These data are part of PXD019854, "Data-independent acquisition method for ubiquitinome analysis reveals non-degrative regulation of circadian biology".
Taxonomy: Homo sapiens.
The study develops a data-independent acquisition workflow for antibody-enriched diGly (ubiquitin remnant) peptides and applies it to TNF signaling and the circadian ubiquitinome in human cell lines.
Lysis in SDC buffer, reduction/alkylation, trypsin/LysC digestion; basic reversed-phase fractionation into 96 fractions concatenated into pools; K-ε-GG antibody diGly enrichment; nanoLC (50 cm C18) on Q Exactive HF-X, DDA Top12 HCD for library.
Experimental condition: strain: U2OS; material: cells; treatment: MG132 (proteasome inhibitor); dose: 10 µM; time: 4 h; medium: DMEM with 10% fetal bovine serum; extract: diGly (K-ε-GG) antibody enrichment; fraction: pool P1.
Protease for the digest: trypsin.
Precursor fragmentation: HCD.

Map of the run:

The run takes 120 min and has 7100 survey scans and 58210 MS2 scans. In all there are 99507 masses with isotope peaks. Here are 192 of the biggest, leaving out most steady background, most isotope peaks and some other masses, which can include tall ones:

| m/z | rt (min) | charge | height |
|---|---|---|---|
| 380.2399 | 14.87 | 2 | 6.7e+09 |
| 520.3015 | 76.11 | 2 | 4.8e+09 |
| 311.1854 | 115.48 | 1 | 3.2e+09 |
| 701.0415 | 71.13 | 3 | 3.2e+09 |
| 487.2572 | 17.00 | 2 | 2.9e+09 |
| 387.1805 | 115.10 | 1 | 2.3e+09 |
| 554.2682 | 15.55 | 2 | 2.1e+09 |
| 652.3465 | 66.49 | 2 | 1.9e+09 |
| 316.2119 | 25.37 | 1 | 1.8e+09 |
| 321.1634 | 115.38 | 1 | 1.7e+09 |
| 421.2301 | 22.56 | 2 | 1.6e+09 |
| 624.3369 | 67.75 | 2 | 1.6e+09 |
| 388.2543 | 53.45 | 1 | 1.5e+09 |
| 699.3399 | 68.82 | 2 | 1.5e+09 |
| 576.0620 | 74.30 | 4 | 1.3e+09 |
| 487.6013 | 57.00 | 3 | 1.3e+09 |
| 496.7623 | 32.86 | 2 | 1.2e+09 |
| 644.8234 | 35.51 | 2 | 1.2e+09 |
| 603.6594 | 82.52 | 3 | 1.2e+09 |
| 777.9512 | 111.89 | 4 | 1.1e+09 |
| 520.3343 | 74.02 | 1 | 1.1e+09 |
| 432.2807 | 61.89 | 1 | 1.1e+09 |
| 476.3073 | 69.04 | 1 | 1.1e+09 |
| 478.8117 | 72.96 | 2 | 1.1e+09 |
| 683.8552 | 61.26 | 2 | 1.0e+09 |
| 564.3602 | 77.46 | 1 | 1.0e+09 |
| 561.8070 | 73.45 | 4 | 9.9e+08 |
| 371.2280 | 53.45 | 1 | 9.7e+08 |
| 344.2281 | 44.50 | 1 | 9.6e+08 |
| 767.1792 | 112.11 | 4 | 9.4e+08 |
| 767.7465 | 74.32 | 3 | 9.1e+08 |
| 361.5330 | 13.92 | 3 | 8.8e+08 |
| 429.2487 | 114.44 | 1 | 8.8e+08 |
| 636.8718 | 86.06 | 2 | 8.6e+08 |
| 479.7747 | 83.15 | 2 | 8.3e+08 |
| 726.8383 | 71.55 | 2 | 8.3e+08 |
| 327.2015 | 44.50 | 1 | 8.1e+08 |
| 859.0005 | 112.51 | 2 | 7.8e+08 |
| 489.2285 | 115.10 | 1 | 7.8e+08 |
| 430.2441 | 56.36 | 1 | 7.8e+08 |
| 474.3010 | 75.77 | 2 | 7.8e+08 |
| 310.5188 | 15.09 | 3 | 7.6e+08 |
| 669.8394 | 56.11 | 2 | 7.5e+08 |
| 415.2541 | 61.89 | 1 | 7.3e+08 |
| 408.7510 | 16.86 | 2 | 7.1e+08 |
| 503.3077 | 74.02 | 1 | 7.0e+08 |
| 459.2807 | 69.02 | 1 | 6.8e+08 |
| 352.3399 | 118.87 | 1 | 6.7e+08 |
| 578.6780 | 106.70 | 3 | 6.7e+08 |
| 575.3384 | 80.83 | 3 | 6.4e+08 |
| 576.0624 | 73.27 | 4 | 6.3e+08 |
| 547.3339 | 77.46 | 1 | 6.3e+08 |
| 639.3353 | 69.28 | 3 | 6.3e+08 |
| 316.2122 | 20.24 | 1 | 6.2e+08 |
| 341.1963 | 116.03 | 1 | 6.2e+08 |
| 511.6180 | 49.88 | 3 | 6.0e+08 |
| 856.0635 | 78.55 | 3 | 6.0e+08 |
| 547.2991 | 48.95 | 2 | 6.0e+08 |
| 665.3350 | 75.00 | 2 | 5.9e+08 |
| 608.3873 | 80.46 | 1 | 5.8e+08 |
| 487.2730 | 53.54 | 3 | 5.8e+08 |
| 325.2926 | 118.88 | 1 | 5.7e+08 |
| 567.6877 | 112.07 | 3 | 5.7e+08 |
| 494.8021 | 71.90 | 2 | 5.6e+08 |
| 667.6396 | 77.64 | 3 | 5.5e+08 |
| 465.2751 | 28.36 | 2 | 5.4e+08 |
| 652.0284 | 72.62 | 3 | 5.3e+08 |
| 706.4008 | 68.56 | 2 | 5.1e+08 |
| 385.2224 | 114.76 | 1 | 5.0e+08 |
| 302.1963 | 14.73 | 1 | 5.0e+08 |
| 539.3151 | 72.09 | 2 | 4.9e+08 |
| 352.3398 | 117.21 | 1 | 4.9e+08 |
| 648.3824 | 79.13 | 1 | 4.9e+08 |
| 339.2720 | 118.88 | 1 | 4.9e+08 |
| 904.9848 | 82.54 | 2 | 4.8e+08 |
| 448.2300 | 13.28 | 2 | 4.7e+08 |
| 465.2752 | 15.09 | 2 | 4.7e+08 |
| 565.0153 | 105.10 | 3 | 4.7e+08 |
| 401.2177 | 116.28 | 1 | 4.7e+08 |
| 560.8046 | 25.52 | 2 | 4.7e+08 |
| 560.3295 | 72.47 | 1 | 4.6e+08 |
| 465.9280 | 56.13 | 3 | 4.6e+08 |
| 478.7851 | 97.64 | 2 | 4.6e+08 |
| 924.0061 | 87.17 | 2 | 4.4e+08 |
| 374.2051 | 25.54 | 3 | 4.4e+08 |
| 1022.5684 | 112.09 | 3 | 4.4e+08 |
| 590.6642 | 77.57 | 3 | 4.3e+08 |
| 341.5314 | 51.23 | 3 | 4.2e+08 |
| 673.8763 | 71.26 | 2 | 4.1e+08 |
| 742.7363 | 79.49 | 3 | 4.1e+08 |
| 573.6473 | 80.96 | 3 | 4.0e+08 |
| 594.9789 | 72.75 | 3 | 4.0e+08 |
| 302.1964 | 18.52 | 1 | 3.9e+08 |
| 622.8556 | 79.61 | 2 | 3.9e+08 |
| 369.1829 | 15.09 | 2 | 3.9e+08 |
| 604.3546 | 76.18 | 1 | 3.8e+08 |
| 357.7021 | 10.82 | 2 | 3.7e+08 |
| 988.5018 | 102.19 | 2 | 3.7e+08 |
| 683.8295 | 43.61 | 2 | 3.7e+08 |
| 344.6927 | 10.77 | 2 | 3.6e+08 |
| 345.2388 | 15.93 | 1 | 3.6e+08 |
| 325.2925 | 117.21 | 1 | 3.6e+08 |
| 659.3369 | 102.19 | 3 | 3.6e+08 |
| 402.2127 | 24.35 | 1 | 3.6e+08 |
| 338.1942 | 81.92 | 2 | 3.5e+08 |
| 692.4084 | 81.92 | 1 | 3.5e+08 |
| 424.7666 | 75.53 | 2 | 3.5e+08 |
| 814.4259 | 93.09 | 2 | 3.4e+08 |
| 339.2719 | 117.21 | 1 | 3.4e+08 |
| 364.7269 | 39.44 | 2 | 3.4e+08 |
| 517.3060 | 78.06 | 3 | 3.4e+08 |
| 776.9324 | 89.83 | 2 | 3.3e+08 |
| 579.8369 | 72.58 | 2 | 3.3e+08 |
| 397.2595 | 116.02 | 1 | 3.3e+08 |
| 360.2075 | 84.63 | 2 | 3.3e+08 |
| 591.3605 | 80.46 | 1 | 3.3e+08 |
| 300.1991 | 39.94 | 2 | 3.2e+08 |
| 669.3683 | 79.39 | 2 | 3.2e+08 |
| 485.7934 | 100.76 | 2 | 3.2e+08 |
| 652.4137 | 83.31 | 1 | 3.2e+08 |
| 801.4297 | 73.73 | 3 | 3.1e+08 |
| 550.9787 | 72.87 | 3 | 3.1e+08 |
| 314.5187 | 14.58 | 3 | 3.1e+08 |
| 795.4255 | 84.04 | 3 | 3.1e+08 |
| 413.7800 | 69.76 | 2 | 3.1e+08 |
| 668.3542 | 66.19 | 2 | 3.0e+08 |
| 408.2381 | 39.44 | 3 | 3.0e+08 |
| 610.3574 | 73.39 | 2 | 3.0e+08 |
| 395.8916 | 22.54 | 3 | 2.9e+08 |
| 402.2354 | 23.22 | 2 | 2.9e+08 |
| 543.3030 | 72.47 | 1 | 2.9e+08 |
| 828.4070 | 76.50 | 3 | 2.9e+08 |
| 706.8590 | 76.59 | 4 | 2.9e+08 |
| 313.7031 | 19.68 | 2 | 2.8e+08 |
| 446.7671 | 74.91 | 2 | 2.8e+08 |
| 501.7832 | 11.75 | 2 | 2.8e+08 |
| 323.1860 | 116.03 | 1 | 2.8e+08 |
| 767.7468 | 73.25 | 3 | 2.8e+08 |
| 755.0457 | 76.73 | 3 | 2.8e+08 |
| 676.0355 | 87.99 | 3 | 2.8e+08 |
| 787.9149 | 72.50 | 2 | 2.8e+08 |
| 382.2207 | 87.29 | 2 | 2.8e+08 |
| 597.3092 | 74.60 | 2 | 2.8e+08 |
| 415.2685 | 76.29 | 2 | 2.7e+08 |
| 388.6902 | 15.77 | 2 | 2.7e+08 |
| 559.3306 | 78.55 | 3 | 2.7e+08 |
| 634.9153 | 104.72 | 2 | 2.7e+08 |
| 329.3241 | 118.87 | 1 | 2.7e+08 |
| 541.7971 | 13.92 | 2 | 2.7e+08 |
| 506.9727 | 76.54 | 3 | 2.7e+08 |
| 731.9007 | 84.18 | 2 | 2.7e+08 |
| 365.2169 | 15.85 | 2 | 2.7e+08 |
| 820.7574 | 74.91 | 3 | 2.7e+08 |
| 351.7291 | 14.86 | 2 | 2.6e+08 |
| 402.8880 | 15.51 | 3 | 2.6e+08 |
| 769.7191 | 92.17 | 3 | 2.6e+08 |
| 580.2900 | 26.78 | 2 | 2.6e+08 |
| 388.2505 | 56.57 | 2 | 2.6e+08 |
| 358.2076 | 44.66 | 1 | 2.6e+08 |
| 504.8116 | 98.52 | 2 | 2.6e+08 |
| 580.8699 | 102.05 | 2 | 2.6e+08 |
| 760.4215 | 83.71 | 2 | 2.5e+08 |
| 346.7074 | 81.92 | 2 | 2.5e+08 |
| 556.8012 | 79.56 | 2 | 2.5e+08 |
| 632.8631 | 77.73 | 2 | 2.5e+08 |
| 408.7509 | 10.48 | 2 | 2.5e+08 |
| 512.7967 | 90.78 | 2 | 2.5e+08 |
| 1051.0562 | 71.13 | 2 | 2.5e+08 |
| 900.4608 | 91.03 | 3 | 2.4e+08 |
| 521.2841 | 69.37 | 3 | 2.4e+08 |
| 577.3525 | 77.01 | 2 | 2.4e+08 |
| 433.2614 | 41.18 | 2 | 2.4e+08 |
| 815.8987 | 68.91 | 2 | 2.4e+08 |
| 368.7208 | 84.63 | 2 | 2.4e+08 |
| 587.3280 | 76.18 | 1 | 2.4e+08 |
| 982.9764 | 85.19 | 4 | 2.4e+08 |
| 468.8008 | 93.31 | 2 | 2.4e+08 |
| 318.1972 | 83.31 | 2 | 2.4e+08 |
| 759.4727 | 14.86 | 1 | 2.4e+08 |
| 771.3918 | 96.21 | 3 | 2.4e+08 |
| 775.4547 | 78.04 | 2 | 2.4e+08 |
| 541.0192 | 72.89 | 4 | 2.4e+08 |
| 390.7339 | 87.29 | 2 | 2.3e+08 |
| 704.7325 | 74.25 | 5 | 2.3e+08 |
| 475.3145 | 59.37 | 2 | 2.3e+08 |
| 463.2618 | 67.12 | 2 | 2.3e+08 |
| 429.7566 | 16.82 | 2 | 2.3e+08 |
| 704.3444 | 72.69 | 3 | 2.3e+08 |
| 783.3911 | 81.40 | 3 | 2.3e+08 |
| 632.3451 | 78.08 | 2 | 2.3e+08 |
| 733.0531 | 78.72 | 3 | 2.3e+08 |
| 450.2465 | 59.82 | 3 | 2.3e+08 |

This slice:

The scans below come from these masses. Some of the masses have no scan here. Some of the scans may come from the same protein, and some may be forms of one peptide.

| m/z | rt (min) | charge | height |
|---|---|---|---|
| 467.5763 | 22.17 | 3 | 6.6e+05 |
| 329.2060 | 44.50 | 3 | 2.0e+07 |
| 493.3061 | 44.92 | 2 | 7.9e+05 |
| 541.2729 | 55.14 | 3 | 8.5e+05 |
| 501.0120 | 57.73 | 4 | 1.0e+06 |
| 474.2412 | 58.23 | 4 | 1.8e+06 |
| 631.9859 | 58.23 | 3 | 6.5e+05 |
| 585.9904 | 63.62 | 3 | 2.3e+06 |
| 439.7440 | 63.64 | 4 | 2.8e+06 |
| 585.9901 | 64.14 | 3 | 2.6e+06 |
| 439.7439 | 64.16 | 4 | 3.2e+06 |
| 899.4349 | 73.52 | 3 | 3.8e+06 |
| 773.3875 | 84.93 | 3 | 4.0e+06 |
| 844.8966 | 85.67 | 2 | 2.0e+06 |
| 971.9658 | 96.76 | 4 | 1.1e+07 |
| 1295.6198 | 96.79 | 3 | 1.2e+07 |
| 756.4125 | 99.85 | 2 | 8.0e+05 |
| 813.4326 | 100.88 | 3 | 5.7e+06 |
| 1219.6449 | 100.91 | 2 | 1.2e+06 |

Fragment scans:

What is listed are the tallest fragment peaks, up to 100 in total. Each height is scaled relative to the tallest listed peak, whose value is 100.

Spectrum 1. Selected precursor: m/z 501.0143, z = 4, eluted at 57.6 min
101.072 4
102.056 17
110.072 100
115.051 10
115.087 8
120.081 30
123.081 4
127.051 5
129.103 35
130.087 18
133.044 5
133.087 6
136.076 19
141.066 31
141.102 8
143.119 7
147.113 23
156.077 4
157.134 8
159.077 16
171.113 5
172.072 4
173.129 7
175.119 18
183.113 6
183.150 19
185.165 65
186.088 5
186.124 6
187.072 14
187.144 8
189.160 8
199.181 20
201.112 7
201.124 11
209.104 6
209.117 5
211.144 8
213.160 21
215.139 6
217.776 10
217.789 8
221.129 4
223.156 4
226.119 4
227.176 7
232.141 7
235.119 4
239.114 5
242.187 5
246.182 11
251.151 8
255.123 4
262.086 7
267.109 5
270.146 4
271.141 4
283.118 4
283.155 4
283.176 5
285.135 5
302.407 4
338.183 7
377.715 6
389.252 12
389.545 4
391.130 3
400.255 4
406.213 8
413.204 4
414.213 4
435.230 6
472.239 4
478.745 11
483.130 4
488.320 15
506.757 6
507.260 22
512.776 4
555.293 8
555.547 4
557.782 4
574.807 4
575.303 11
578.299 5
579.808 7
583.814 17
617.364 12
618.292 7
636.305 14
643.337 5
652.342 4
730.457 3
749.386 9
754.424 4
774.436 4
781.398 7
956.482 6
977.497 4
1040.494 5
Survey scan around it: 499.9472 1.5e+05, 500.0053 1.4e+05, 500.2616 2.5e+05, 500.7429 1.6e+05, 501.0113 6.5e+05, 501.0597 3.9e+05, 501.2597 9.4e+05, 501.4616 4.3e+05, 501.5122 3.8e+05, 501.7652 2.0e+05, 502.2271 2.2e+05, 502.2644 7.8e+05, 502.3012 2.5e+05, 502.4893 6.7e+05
First choice: unknown

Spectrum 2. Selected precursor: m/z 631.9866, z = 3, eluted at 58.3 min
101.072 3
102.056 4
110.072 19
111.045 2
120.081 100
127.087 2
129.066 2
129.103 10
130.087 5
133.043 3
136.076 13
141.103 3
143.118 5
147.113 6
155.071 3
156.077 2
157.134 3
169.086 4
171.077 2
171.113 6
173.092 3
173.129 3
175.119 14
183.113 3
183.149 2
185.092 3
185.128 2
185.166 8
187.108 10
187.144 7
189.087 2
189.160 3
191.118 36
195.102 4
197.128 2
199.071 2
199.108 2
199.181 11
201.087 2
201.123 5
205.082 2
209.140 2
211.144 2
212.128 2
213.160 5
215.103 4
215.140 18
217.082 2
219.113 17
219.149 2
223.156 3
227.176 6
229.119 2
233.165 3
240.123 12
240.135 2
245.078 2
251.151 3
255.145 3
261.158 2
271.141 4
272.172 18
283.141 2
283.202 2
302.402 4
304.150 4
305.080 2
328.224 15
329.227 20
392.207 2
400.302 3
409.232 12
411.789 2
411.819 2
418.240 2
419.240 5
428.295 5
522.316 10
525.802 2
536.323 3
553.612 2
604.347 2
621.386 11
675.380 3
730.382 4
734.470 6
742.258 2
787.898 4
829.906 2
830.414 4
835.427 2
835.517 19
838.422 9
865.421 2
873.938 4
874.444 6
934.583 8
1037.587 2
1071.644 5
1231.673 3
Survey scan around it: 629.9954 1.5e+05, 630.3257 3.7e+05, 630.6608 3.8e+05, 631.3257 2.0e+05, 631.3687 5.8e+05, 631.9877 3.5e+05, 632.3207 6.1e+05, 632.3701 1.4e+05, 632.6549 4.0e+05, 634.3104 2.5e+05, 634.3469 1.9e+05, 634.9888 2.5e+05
First choice: FATDNNC[Carbamidomethyl]HVTLVIHPR
Est. probability: 99%
From: Twinkle mtDNA helicase (TWNK, Q96RR1)
Fragment assignments:
F immonium	120.08
a2	191.12
y7	835.52
H immonium	110.07
internal TL	215.14
y2	272.17
b2	219.11
y1	175.12
y3	409.23
y5	621.39
y4	522.32
y14++	838.42
y8	934.58
internal LV-CO	185.17
internal TL-CO	187.14
y15++ 13C	874.44
y6	734.47
internal VT	201.12
y9	1071.64
internal LV	213.16
y12++	730.38
y13++	787.90
y14-NH3++ 13C	830.41
y15++	873.94
internal VT-CO	173.13
internal AT	173.09
C(cam) immonium	133.04
y9++	536.32
internal IH-CO	223.16
internal IH	251.15
y10	1231.67
y2-NH3	255.15
internal VT-H2O	183.11
y3-NH3	392.21
internal TL-H2O	197.13
internal TD	217.08
y14-NH3++	829.91
y15-NH3++	865.42
internal TD-CO	189.09
internal TD-H2O	199.07

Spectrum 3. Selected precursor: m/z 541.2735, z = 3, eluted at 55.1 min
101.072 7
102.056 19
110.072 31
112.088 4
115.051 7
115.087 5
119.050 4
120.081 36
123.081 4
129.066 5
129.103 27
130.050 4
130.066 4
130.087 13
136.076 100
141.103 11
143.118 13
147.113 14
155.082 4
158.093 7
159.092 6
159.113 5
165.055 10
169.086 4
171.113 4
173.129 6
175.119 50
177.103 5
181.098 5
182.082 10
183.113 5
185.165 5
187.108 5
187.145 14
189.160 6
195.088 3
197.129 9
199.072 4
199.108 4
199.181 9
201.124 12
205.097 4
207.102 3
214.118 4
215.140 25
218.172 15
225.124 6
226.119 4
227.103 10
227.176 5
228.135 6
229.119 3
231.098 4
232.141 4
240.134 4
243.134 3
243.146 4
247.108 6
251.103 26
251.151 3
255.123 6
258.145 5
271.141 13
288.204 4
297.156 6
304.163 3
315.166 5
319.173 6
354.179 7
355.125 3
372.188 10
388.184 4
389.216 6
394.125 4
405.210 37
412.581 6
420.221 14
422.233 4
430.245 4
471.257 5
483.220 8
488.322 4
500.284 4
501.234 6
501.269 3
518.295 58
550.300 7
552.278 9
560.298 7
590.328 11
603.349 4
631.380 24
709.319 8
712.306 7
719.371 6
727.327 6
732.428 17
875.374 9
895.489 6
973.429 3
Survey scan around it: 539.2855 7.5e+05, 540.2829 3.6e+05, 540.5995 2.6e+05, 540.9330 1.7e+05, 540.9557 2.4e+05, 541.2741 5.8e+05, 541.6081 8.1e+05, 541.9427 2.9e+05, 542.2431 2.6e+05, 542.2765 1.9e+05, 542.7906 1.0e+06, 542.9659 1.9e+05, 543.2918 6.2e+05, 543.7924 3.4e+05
First choice: EK[GG]EPEYTLLTER
Est. probability: 99%
From: Double-stranded RNA-binding protein Staufen homolog 1 (STAU1, O95793)
Fragment assignments:
Y immonium	136.08
y4	518.30
y1	175.12
y3	405.21
y5	631.38
a1	102.06
y6	732.43
b2	372.19
b3-H2O	483.22
b5-H2O	709.32
y1-NH3	158.09
b2-H2O	354.18
b3	501.23
b5	727.33
y7	895.49
R-NH3 immonium	112.09
y4-H2O	500.28
y3-NH3	388.18
y4-NH3	501.27
y2	304.16
b7-H2O	973.43

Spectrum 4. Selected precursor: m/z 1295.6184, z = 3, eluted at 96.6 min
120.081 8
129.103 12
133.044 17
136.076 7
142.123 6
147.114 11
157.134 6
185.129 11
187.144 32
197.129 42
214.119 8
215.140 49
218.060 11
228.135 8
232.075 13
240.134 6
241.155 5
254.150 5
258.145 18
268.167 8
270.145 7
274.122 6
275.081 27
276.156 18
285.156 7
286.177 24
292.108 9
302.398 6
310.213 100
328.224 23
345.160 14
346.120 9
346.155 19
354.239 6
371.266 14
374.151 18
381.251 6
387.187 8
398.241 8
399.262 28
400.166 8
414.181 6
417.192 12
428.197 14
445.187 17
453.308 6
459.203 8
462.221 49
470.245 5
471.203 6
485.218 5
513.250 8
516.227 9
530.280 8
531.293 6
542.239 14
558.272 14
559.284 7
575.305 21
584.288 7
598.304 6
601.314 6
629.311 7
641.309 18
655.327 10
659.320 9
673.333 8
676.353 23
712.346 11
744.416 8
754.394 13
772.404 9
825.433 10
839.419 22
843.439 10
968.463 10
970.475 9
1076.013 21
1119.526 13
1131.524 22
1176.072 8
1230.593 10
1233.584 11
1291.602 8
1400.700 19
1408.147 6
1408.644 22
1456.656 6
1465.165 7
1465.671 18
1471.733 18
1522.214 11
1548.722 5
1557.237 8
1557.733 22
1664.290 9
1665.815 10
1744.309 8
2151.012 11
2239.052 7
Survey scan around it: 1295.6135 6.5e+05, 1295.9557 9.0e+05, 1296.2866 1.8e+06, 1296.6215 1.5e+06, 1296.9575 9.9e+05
First choice: LTLAC[Carbamidomethyl]GGVALNSFDDLSPDC[Carbamidomethyl]LGHAGLVYEYTLGEEK
Est. probability: 99%
From: T-complex protein 1 subunit zeta (CCT6A, P40227)
Fragment assignments:
b3-H2O	310.21
y4	462.22
b2	215.14
b2-H2O	197.13
a2	187.14
b4	399.26
internal C[Carbamidomethyl]GG	275.08
internal TLA	286.18
y6	676.35
b3	328.22
y28++ 13C	1557.73
y9	1131.52
y7	839.42
y5	575.31
y19++	1076.01
y12	1400.70
y2-H2O	258.15
internal C[Carbamidomethyl]GGV	374.15
y2	276.16
y13	1471.73
y26++ 13C	1465.67
C(cam) immonium	133.04
internal LAC[Carbamidomethyl]	345.16
a4	371.27
internal AC[Carbamidomethyl]	232.08
y20++	1119.53
b8-H2O	754.39
y1-H2O	129.10
y22++	1233.58
internal C[Carbamidomethyl]G	218.06
y19	2151.01
internal LA	185.13
y1	147.11
y10	1230.59
y15	1665.82
b9-H2O	825.43
b9	843.44
y8	968.46
b7-H2O	655.33
b8	772.40
internal AC[Carbamidomethyl]GG	346.12
y6-NH3	659.32
internal VALN	398.24
y28++	1557.24
internal TLA-H2O	268.17
b7	673.33
F immonium	120.08
y21++	1176.07
y3-H2O	387.19
internal GGV	214.12
internal LN	228.14
Y immonium	136.08
internal GGVA	285.16
y26++	1465.17
y25++	1408.15
internal C[Carbamidomethyl]L	274.12
internal LA-CO	157.13
b4-H2O	381.25
b6-H2O	598.30
y26-NH3++	1456.66
y28-NH3++	1548.72

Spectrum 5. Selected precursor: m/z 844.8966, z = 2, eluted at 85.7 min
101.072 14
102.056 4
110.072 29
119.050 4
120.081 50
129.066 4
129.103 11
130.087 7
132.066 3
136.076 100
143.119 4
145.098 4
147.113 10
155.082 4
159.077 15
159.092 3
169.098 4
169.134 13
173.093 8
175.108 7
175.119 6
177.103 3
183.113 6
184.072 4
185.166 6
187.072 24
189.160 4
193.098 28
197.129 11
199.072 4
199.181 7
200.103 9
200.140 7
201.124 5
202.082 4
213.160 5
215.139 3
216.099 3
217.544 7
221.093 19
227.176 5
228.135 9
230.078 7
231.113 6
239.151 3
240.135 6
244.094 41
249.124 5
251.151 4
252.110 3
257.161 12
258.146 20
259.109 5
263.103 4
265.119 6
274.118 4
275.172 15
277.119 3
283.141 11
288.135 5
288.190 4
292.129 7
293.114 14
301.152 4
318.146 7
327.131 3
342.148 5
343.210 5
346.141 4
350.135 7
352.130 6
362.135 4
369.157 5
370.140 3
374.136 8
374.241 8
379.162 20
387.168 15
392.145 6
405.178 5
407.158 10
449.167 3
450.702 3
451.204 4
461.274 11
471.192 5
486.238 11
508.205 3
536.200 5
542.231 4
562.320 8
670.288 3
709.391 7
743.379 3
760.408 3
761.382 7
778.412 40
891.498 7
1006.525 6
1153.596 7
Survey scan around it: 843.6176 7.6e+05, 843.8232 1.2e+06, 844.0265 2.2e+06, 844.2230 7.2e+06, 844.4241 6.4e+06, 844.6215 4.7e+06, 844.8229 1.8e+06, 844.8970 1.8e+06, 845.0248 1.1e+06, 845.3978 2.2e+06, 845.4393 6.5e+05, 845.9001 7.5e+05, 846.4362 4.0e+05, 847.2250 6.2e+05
First choice: DAGYEFDICLTSVQK
Est. probability: 99%
From: Probable phosphoglycerate mutase 4 (PGAM4, Q8N0Y7)
Fragment assignments:
Y immonium	136.08
F immonium	120.08
b3	244.09
y7	778.41
internal GY-CO	193.10
b2	187.07
y2-NH3	258.15
a4	379.16
internal GY	221.09
y2	275.17
a2	159.08
internal YE	293.11
Q immonium	101.07
y2-H2O	257.16
y1-H2O	129.10
internal LT-H2O	197.13
y4	461.27
y1	147.11
b4	407.16
internal VQ	228.14
internal EFD-H2O	374.14
y3	374.24
y5	562.32
y1-NH3	130.09
y10	1153.60
internal AGY	292.13
y7-NH3	761.38
internal GYE	350.14
internal VQ-CO	200.14
y8	891.50
y9	1006.53
internal EFD	392.15
internal YE-CO	265.12
b5	536.20
internal EF-H2O	259.11
internal CLTS	405.18
internal EF-CO	249.12
internal AG	129.07
internal FD	263.10
E immonium	102.06
internal EF	277.12
a5	508.21
y7-H2O	760.41
internal LT	215.14
a3	216.10

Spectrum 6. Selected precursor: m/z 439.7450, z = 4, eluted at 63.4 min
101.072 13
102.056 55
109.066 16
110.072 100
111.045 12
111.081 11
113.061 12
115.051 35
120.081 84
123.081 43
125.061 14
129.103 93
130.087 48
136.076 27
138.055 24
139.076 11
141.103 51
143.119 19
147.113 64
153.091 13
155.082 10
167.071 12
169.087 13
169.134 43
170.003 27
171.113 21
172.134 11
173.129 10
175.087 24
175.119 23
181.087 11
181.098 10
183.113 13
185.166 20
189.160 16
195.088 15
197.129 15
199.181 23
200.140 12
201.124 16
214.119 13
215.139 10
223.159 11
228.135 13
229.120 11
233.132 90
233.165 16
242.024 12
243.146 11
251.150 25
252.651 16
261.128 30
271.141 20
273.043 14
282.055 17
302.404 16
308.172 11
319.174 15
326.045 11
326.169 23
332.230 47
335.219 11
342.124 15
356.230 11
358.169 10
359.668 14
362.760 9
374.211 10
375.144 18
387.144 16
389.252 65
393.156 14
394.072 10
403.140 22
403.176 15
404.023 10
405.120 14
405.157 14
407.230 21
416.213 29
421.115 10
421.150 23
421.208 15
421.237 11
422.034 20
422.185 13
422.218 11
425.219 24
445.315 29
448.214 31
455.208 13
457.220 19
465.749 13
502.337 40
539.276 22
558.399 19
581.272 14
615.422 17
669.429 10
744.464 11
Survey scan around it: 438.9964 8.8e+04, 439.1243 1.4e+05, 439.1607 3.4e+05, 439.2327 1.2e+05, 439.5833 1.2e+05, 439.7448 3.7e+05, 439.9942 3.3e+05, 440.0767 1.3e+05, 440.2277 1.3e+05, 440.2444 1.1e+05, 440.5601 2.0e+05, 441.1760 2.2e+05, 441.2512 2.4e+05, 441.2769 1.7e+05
First choice: M[Oxidation]LLGHM[Oxidation]PTVELLK[GG]K
Est. probability: 99%
From: PCI domain-containing protein 2 (PCID2, Q5JVF3)
Fragment assignments:
H immonium	110.07
y1-H2O	129.10
a2	233.13
y2	389.25
y1	147.11
E immonium	102.06
y1-NH3	130.09
y3	502.34
b8-H2O++	448.21
b2	261.13
b8++	457.22
y4	615.42
b2-CH4SO	197.13
internal GHM[Oxidation]	342.12
internal LGHM[Oxidation]	455.21
internal LGH	308.17
y5	744.46
b3	374.21
b6++	358.17

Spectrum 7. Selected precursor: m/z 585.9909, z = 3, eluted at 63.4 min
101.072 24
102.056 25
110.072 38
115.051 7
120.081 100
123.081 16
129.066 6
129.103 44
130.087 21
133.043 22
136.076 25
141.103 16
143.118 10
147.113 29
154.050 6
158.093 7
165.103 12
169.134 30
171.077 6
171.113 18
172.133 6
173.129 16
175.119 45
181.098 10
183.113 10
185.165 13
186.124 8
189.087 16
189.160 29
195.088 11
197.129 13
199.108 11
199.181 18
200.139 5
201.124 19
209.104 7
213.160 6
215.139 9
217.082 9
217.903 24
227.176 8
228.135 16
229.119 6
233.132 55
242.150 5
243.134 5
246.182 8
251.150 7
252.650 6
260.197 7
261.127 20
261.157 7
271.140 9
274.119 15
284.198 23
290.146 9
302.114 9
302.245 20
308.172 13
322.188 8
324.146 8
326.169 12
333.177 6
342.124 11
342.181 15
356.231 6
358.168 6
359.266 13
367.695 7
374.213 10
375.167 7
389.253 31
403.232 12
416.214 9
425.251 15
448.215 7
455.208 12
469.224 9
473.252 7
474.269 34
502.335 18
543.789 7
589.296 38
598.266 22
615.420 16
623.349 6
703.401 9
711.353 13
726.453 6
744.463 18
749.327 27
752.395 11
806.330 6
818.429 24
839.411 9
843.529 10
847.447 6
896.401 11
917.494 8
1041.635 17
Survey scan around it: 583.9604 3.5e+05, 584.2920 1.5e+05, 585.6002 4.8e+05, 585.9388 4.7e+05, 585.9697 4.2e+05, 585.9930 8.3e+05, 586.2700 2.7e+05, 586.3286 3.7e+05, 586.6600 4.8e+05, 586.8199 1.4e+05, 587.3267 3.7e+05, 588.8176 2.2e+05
The same neutral mass as scan 6, in a different charge state and at about the same time. Shared peaks include that scan's b2, b3, b6++, y1, y2, y3, y4 and y5.
First choice: M[Oxidation]LLGHM[Oxidation]PTVELLK[GG]K
Est. probability: 99%
From: PCI domain-containing protein 2 (PCID2, Q5JVF3)
Fragment assignments:
a2	233.13
y1-H2O	129.10
H immonium	110.07
y2	389.25
y1	147.11
E immonium	102.06
y1-NH3	130.09
b2	261.13
y3	502.34
y5	744.46
y8	1041.64
y4	615.42
b2-CH4SO	197.13
b3	374.21
y6	843.53
b8-H2O++	448.22
b6++	358.17
y5-H2O	726.45

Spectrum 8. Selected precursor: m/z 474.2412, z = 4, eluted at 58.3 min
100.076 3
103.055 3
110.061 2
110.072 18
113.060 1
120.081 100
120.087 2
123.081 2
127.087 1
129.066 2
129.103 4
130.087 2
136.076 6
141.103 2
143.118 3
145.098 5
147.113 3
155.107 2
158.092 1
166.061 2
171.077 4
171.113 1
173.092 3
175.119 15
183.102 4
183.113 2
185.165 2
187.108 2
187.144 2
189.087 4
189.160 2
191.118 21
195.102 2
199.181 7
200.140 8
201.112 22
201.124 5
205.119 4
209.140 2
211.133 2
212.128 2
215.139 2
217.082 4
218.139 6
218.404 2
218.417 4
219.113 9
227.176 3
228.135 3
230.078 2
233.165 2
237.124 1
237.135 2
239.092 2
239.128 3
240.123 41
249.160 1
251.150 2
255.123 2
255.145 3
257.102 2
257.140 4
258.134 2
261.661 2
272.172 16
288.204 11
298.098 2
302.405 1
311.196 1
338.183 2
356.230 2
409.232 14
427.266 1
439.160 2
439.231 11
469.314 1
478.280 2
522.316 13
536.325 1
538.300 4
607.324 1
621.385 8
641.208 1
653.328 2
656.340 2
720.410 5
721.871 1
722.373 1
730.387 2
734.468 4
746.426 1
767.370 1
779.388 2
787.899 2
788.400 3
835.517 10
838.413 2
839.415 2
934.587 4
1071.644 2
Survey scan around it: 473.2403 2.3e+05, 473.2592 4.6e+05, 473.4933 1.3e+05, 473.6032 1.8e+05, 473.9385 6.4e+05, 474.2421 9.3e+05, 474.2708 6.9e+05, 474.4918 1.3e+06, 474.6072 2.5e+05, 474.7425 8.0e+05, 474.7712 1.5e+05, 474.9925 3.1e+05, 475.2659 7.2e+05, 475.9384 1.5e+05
The same neutral mass as scan 2, at another charge and at about the same time. Recurring here: scan 2's y5, y6, y7, y8, y9, y9++, y12++ and y13++.
First choice: FATDNNC[Carbamidomethyl]HVTLVIHPR
Est. probability: 99%
From: Twinkle mtDNA helicase (TWNK, Q96RR1)
Fragment assignments:
F immonium	120.08
a2	191.12
H immonium	110.07
y2	272.17
y1	175.12
y3	409.23
y4	522.32
y7	835.52
b2	219.11
y5	621.39
internal VT	201.12
internal AT-CO	145.10
y8	934.59
internal TD	217.08
y3++	205.12
internal TD-CO	189.09
y6	734.47
internal AT	173.09
y13++ 13C	788.40
y2-NH3	255.15
y4++	261.66
internal TL-CO	187.14
y12++	730.39
internal HV	237.14
internal IH	251.15
y13++	787.90
internal VT-H2O	183.11
internal DN	230.08
internal C[Carbamidomethyl]H	298.10
internal HVT	338.18
internal HV-CO	209.14
y13-NH3++	779.39
internal TL	215.14
y9	1071.64
y5++	311.20
y1-NH3	158.09
y9++	536.33
y12-NH3++ 13C	722.37
y12-NH3++	721.87

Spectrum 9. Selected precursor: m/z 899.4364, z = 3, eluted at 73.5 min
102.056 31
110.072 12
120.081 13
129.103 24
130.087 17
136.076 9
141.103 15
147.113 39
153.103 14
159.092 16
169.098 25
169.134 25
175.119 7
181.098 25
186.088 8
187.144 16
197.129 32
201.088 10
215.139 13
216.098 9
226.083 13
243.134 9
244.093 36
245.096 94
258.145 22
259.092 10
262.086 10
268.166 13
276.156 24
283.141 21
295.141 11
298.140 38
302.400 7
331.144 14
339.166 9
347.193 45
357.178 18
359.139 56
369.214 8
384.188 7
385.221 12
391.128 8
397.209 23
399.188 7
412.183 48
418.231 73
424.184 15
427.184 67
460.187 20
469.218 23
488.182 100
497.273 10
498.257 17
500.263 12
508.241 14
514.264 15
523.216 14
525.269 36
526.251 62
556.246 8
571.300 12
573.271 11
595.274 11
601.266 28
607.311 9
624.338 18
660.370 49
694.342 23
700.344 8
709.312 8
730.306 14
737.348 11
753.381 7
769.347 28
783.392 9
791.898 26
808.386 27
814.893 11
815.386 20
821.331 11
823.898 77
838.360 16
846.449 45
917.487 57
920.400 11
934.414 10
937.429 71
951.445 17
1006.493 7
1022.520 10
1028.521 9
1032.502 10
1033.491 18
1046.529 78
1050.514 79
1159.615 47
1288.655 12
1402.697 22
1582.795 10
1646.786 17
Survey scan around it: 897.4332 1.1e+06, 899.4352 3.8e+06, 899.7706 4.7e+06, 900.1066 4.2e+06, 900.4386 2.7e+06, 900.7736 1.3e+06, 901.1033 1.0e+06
First choice: VPAEEPANELPM[Oxidation]NEIEAWK[GG]AAEK
Est. probability: 99%
From: 5'-3' exonuclease PLD3 (PLD3, Q8IV08)
Fragment assignments:
internal PM[Oxidation]NE	488.18
internal PM[Oxidation]	245.10
b10	1050.51
y8	1046.53
y13++	823.90
y4	418.23
b9	937.43
internal PAEE	427.18
b5	526.25
y7	917.49
internal PM[Oxidation]N	359.14
y5	660.37
internal EPAN	412.18
y9	1159.62
y6	846.45
y3	347.19
y1	147.11
internal PAE	298.14
internal PANEL	525.27
internal NE	244.09
b2	197.13
E immonium	102.06
internal PM[Oxidation]NEI	601.27
b8	808.39
y13-CH4SO++	791.90
internal PA	169.10
a2	169.13
y2	276.16
y1-H2O	129.10
b7	694.34
b4	397.21
y2-H2O	258.15
y11	1402.70
internal PAN	283.14
y13-NH3++	815.39
b10-NH3	1033.49
internal NEL	357.18
a5	498.26
y1-NH3	130.09
y13	1646.79
W immonium	159.09
internal PA-CO	141.10
internal K[GG]AAE	514.26
internal PM[Oxidation]NEIE	730.31
b5-H2O	508.24
internal EL-CO	215.14
internal NE-H2O	226.08
b3	268.17
internal AWK[GG]	500.26
internal K[GG]AA	385.22
y10	1288.66
y9-H2O++	571.30
internal PAEEPA	595.27
y13-H2O++	814.89
b9-NH3	920.40
internal EE	259.09
y13-CH4SO	1582.80
a10	1022.52
internal M[Oxidation]N	262.09
b10-H2O	1032.50
internal AE	201.09
internal NE-CO	216.10
internal NEL-H2O	339.17
y8-H2O	1028.52
internal EL	243.13
a4	369.21
internal M[Oxidation]NE	391.13
internal AN	186.09

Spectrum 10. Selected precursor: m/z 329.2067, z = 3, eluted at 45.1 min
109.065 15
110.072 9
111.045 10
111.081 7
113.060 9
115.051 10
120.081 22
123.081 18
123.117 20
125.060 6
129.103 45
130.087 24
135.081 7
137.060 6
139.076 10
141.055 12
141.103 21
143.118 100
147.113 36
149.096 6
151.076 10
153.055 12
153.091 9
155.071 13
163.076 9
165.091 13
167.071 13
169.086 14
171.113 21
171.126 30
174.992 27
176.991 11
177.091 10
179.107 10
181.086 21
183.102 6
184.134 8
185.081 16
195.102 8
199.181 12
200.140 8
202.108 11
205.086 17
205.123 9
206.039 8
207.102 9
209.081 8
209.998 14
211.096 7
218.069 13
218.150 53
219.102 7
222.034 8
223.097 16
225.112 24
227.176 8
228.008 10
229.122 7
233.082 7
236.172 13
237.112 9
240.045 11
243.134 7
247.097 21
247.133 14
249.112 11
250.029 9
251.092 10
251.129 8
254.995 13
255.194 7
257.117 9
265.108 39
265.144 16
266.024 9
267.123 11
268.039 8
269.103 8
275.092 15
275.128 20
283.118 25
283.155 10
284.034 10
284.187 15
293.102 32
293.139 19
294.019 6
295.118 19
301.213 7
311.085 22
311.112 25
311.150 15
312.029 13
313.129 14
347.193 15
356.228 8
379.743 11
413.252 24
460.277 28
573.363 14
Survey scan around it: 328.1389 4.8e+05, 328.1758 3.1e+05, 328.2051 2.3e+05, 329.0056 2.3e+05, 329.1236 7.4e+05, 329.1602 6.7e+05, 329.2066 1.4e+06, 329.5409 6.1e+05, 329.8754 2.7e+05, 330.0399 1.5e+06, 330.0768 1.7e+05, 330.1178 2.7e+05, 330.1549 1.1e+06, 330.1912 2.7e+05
First choice: GLK[GG]LLEAK
Est. probability: 99%
From: Twinkle mtDNA helicase (TWNK, Q96RR1)
Fragment assignments:
a2	143.12
y2	218.15
y1-H2O	129.10
y1	147.11
y4	460.28
b3	413.25
y1-NH3	130.09
b2	171.11
y3	347.19
y5	573.36
y2-H2O	200.14

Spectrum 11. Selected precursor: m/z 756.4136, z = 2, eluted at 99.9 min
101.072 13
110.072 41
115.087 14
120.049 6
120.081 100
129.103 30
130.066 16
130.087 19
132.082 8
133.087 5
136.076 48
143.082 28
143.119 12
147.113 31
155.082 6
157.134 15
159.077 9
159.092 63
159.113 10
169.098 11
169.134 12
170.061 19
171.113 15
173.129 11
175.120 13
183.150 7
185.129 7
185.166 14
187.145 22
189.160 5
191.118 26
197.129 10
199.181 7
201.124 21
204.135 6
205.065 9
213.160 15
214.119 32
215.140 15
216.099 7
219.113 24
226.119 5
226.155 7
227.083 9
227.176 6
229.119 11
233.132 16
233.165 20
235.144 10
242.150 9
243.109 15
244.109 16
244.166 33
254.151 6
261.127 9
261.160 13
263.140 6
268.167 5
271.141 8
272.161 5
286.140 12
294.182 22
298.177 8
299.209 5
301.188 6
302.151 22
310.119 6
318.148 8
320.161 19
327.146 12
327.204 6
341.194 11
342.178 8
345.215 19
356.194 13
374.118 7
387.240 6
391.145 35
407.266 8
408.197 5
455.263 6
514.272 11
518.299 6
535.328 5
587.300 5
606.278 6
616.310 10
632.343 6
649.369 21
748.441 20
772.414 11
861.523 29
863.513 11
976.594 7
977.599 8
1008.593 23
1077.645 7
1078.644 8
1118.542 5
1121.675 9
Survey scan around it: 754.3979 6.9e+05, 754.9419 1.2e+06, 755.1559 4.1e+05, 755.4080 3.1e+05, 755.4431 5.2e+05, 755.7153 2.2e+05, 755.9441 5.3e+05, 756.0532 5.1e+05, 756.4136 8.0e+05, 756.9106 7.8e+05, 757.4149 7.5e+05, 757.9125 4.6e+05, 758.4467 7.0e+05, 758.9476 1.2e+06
First choice: WGM[Oxidation]LFLVNQLFK
Est. probability: 90%
From: PCI domain-containing protein 2 (PCID2, Q5JVF3)
Fragment assignments:
F immonium	120.08
W immonium	159.09
b3	391.15
y1	147.11
y1-H2O	129.10
y7	861.52
y8	1008.59
y2	294.18
y5	649.37
y6	748.44
y1-NH3	130.09
b2	244.11
internal NQL	356.19
Q immonium	101.07
b3-CH4SO	327.15
y9	1121.68
internal GM[Oxidation]L	318.15
y3	407.27
internal VNQ	342.18
internal LVNQ	455.26
y5-NH3	632.34
internal LVN	327.20
y4-NH3	518.30
b5-CH4SO	587.30
internal M[Oxidation]LF	408.20
y4	535.33

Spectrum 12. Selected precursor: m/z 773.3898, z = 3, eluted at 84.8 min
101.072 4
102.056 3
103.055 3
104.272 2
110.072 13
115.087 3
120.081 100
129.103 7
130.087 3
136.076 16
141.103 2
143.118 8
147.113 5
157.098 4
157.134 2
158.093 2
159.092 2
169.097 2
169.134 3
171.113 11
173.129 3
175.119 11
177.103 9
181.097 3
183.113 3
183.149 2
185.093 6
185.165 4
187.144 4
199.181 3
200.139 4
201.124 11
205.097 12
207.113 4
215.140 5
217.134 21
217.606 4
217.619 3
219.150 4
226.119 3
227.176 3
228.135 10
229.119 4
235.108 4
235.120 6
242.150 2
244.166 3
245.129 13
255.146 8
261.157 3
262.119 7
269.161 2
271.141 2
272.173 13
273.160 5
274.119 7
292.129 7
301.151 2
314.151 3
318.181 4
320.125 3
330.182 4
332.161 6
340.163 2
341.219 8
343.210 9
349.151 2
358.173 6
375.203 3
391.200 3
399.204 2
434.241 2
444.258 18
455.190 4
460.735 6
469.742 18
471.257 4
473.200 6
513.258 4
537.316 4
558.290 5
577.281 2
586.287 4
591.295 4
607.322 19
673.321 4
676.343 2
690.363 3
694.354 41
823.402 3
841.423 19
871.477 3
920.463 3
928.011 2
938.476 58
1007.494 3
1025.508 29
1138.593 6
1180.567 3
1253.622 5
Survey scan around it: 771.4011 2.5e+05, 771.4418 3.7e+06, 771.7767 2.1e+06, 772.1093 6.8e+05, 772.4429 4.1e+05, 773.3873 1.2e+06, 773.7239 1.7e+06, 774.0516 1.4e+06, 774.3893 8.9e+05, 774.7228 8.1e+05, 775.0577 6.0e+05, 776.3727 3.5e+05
First choice: LGFGSFVDK[GG]DISPFSYTAPR
Est. probability: 99%
From: Integrin beta-5 (ITGB5, P18084)
Fragment assignments:
F immonium	120.08
y8	938.48
y6	694.35
y9	1025.51
internal PF-CO	217.13
y7	841.42
y5	607.32
y8++	469.74
y4	444.26
Y immonium	136.08
y2	272.17
internal PF	245.13
internal GF	205.10
b2	171.11
internal IS	201.12
y1	175.12
y3	343.21
internal GF-CO	177.10
y2-NH3	255.15
a2	143.12
internal GFG	262.12
internal FGS	292.13
internal FGS-H2O	274.12
internal SPF	332.16
internal DK[GG]	358.17
y10	1138.59
y8-H2O++	460.74
internal SP	185.09
internal DK[GG]D	473.20
y11	1253.62
internal K[GG]DIS	558.29
internal SF-CO	207.11
internal SF	235.11
b3	318.18
internal SP-CO	157.10
internal K[GG]DI	471.26
internal DK[GG]DI	586.29
b6-H2O	591.30
internal DI	229.12
y9++	513.26
internal SPF-H2O	314.15
internal IS-CO	173.13
b4	375.20
b10	1180.57
internal GSFV	391.20
y8-H2O	920.46
b8	823.40
b7-H2O	690.36
internal IS-H2O	183.11
y9-H2O	1007.49
internal GFGS	349.15
y6-H2O	676.34
y1-NH3	158.09
internal AP-CO	141.10
internal AP	169.10

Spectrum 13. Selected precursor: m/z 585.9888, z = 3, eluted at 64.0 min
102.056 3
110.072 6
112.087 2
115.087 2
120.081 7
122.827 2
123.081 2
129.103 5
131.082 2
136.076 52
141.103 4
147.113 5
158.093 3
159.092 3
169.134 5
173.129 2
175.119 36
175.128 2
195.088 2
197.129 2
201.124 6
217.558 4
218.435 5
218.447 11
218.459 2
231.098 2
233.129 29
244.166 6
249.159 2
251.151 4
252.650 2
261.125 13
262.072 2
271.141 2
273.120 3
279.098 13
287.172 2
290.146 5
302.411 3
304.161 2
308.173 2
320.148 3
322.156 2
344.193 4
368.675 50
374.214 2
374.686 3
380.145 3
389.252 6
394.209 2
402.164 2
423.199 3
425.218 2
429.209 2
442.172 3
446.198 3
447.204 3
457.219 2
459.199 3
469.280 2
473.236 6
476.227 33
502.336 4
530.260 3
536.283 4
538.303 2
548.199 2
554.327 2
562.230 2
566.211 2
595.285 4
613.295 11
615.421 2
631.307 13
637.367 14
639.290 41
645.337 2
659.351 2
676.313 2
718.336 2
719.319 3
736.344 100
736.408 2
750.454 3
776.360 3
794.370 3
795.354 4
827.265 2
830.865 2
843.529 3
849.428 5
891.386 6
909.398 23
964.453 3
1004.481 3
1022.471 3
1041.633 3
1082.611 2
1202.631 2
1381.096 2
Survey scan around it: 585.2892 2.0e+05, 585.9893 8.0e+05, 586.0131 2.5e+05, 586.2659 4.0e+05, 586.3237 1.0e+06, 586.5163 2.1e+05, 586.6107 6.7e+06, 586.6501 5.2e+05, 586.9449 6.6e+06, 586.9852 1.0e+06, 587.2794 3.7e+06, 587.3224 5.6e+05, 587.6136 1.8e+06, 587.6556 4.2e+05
The same precursor as scan 7. Recurring here: scan 7's b2, b3, y1, y2, y3, y4, y6 and y8.
First choice: M[Oxidation]LLGHM[Oxidation]PTVELLK[GG]K
Est. probability: 90%
From: PCI domain-containing protein 2 (PCID2, Q5JVF3)
Fragment assignments:
a2	233.13
b2	261.13
y2	389.25
H immonium	110.07
y1-H2O	129.10
b8-CH4SO	849.43
y1	147.11
y3	502.34
b7-H2O	794.37
y6	843.53
E immonium	102.06
y8	1041.63
y4	615.42
b8++	457.22
b3	374.21
b2-CH4SO	197.13

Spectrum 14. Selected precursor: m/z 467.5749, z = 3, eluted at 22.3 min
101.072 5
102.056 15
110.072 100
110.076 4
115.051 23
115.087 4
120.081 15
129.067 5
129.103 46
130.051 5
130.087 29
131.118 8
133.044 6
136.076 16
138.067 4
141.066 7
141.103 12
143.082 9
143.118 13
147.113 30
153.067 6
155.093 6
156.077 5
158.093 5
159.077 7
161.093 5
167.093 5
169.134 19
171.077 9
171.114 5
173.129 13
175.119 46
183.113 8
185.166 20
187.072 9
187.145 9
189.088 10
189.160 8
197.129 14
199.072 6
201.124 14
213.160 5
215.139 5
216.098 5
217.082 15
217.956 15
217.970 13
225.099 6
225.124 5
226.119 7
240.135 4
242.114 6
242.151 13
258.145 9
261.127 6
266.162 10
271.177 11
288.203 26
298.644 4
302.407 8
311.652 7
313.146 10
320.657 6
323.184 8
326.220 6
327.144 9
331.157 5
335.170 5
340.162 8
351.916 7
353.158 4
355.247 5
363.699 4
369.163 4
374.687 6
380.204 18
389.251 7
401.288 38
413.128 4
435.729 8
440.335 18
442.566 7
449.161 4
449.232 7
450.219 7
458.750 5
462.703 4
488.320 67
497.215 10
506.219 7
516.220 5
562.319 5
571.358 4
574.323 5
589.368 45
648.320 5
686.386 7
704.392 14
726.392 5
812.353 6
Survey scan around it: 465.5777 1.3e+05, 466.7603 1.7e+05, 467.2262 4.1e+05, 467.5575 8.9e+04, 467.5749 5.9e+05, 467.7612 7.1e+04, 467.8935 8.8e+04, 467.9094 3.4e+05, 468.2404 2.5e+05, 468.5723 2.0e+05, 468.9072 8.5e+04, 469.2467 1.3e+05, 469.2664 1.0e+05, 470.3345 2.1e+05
First choice: HK[GG]SETDTSLIR
Est. probability: 99%
From: T-complex protein 1 subunit zeta (CCT6A, P40227)
Fragment assignments:
H immonium	110.07
y4	488.32
y1	175.12
y5	589.37
y3	401.29
y2	288.20
b2	380.20
E immonium	102.06
y6	704.39
y2-NH3	271.18
b5-H2O++	340.16
y6-H2O	686.39
b6	812.35
y1-NH3	158.09
y5-H2O	571.36
b4++	298.64

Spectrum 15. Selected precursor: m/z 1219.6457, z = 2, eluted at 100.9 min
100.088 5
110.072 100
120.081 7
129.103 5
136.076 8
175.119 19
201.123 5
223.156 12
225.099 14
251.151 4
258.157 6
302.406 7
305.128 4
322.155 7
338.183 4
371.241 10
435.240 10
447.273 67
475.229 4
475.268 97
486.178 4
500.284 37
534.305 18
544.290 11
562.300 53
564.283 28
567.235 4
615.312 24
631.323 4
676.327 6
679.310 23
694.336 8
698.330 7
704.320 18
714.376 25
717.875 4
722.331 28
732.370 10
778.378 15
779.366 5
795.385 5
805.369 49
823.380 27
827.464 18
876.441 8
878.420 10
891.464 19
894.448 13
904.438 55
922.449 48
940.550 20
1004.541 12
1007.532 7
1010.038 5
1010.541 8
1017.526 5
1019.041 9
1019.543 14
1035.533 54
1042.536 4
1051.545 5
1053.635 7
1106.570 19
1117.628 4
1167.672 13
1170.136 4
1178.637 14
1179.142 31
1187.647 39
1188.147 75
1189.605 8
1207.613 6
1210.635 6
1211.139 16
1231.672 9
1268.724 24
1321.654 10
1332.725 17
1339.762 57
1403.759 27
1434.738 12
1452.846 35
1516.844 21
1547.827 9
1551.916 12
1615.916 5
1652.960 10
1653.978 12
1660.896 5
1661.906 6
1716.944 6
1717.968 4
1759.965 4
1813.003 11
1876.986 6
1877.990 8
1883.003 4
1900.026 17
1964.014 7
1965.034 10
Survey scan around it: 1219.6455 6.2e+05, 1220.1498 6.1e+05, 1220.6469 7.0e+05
First choice: [Gln->pyro-Glu]-QLLHSC[Carbamidomethyl]TVIATNILLVDEIM[Oxidation]R
Est. probability: 99%
From: T-complex protein 1 subunit zeta (CCT6A, P40227) (or a close relative)
Fragment assignments:
H immonium	110.07
b4	475.27
parent-CH4SO++ 13C	1188.15
a4	447.27
y12-CH4SO	1339.76
b8-H2O	904.44
b9	1035.53
b5	562.30
b7-H2O	805.37
b8	922.45
parent-CH4SO++	1187.65
y4-CH4SO	500.28
y13-CH4SO	1452.85
b6	722.33
y4	564.28
b7	823.38
y12	1403.76
y6-CH4SO	714.38
y5-CH4SO	615.31
y11-CH4SO	1268.72
y5	679.31
y13	1516.84
y8-CH4SO	940.55
y1	175.12
b10	1106.57
y7	891.46
b6-H2O	704.32
a5	534.31
y7-CH4SO	827.46
y11	1332.73
y17-CH4SO	1900.03
parent-NH3++	1211.14
y6	778.38
internal HS	225.10
y10-CH4SO	1167.67
a8	894.45
y14-CH4SO	1551.92
y8	1004.54
b13	1434.74
internal LH-CO	223.16
y16-CH4SO	1813.00
b5-H2O	544.29
y15-CH4SO	1652.96
y3-CH4SO	371.24
y3	435.24
b12	1321.65
b14	1547.83
y10	1231.67
y16 13C	1877.99
a6	694.34
b11-H2O	1189.61
a9	1007.53
y9-CH4SO	1053.64
y2	322.16
y17	1964.01
b15 13C	1661.91
y2-CH4SO	258.16
y15	1716.94
b11	1207.61
y16	1876.99
parent-H2O++	1210.64
y14	1615.92
internal TV	201.12
a7	795.39
b15	1660.90
b9-H2O	1017.53
b13++	717.88
y9	1117.63
internal HSC[Carbamidomethyl]T	486.18
internal LH	251.15
b16	1759.97
y18-NH3++	1042.54
y2-NH3	305.13
internal LHS	338.18

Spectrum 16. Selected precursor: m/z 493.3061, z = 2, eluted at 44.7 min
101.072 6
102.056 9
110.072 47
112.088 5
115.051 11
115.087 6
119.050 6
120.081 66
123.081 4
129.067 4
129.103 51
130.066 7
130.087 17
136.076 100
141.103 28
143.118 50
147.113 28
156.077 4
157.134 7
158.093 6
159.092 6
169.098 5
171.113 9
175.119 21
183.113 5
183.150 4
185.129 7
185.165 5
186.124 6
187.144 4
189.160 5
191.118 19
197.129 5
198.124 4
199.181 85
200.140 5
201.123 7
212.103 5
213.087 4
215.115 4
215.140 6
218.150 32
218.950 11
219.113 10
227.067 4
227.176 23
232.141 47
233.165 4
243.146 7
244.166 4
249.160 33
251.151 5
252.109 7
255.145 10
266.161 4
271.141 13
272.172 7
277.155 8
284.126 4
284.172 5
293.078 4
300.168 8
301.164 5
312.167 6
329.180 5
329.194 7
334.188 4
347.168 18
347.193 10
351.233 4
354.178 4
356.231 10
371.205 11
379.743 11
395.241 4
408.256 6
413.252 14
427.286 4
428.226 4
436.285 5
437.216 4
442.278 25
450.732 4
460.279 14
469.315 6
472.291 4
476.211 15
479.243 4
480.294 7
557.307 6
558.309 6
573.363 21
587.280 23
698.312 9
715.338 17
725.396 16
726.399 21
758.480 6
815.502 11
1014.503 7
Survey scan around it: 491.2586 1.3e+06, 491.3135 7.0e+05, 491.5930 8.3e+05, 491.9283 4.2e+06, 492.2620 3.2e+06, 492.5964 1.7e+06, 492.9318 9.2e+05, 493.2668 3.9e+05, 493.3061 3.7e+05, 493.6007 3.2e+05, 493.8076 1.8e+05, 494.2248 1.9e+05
Same neutral mass as scan 10, at another charge and at about the same time. Recurring here: that scan's b2, b3, y1, y2, y3, y4 and y5.
First choice: GLK[GG]LLEAK
Est. probability: 99%
From: Twinkle mtDNA helicase (TWNK, Q96RR1)
Fragment assignments:
y1-H2O	129.10
a2	143.12
y2	218.15
y1	147.11
y5	573.36
y1-NH3	130.09
b3	413.25
y4	460.28
y6	815.50
y3	347.19
E immonium	102.06
b2	171.11
y2-NH3	201.12
y6++	408.26
y3-H2O	329.18
y2-H2O	200.14
b3-H2O	395.24

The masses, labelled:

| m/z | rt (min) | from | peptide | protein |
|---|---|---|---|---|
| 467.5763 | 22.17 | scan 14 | HK[GG]SETDTSLIR | CCT6A |
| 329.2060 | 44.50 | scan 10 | GLK[GG]LLEAK | TWNK |
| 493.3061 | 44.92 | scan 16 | GLK[GG]LLEAK | TWNK |
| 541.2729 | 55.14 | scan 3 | EK[GG]EPEYTLLTER | STAU1 |
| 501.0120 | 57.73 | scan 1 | unlabelled | - |
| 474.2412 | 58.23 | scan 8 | FATDNNC[Carbamidomethyl]HVTLVIHPR | TWNK |
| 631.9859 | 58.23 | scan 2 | FATDNNC[Carbamidomethyl]HVTLVIHPR | TWNK |
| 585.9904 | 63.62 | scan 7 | M[Oxidation]LLGHM[Oxidation]PTVELLK[GG]K | PCID2 |
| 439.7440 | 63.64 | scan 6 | M[Oxidation]LLGHM[Oxidation]PTVELLK[GG]K | PCID2 |
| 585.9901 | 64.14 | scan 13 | M[Oxidation]LLGHM[Oxidation]PTVELLK[GG]K | PCID2 |
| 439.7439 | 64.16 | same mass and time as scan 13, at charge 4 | M[Oxidation]LLGHM[Oxidation]PTVELLK[GG]K | PCID2 |
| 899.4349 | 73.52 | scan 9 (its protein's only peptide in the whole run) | VPAEEPANELPM[Oxidation]NEIEAWK[GG]AAEK | PLD3 (rests on one peptide) |
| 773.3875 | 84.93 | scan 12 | LGFGSFVDK[GG]DISPFSYTAPR | ITGB5 |
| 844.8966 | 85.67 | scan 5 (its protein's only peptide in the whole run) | DAGYEFDICLTSVQK | PGAM4 (rests on one peptide) |
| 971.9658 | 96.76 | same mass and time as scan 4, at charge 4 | LTLAC[Carbamidomethyl]GGVALNSFDDLSPDC[Carbamidomethyl]LGHAGLVYEYTLGEEK | CCT6A |
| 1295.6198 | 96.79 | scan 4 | LTLAC[Carbamidomethyl]GGVALNSFDDLSPDC[Carbamidomethyl]LGHAGLVYEYTLGEEK | CCT6A |
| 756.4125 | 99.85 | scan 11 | WGM[Oxidation]LFLVNQLFK | PCID2 |
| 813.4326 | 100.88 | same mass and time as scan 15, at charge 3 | [Gln->pyro-Glu]-QLLHSC[Carbamidomethyl]TVIATNILLVDEIM[Oxidation]R | CCT6A (or a close relative) |
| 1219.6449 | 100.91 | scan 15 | [Gln->pyro-Glu]-QLLHSC[Carbamidomethyl]TVIATNILLVDEIM[Oxidation]R | CCT6A (or a close relative) |

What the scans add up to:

- Scans 2, 8, 10 and 16: 2 peptides of Twinkle mtDNA helicase (TWNK, Q96RR1). These scans cover residues 218-225 and 545-560 of its 684 residues.
- Scans 4, 14 and 15: 3 peptides of T-complex protein 1 subunit zeta (CCT6A, P40227). These scans cover residues 198-208, 324-359 and 503-523 of its 531 residues. 1 of the peptides could also come from a close relative.
- Scans 6, 7, 11 and 13: 2 peptides of PCI domain-containing protein 2 (PCID2, Q5JVF3). These scans cover residues 166-177 and 260-273 of its 399 residues.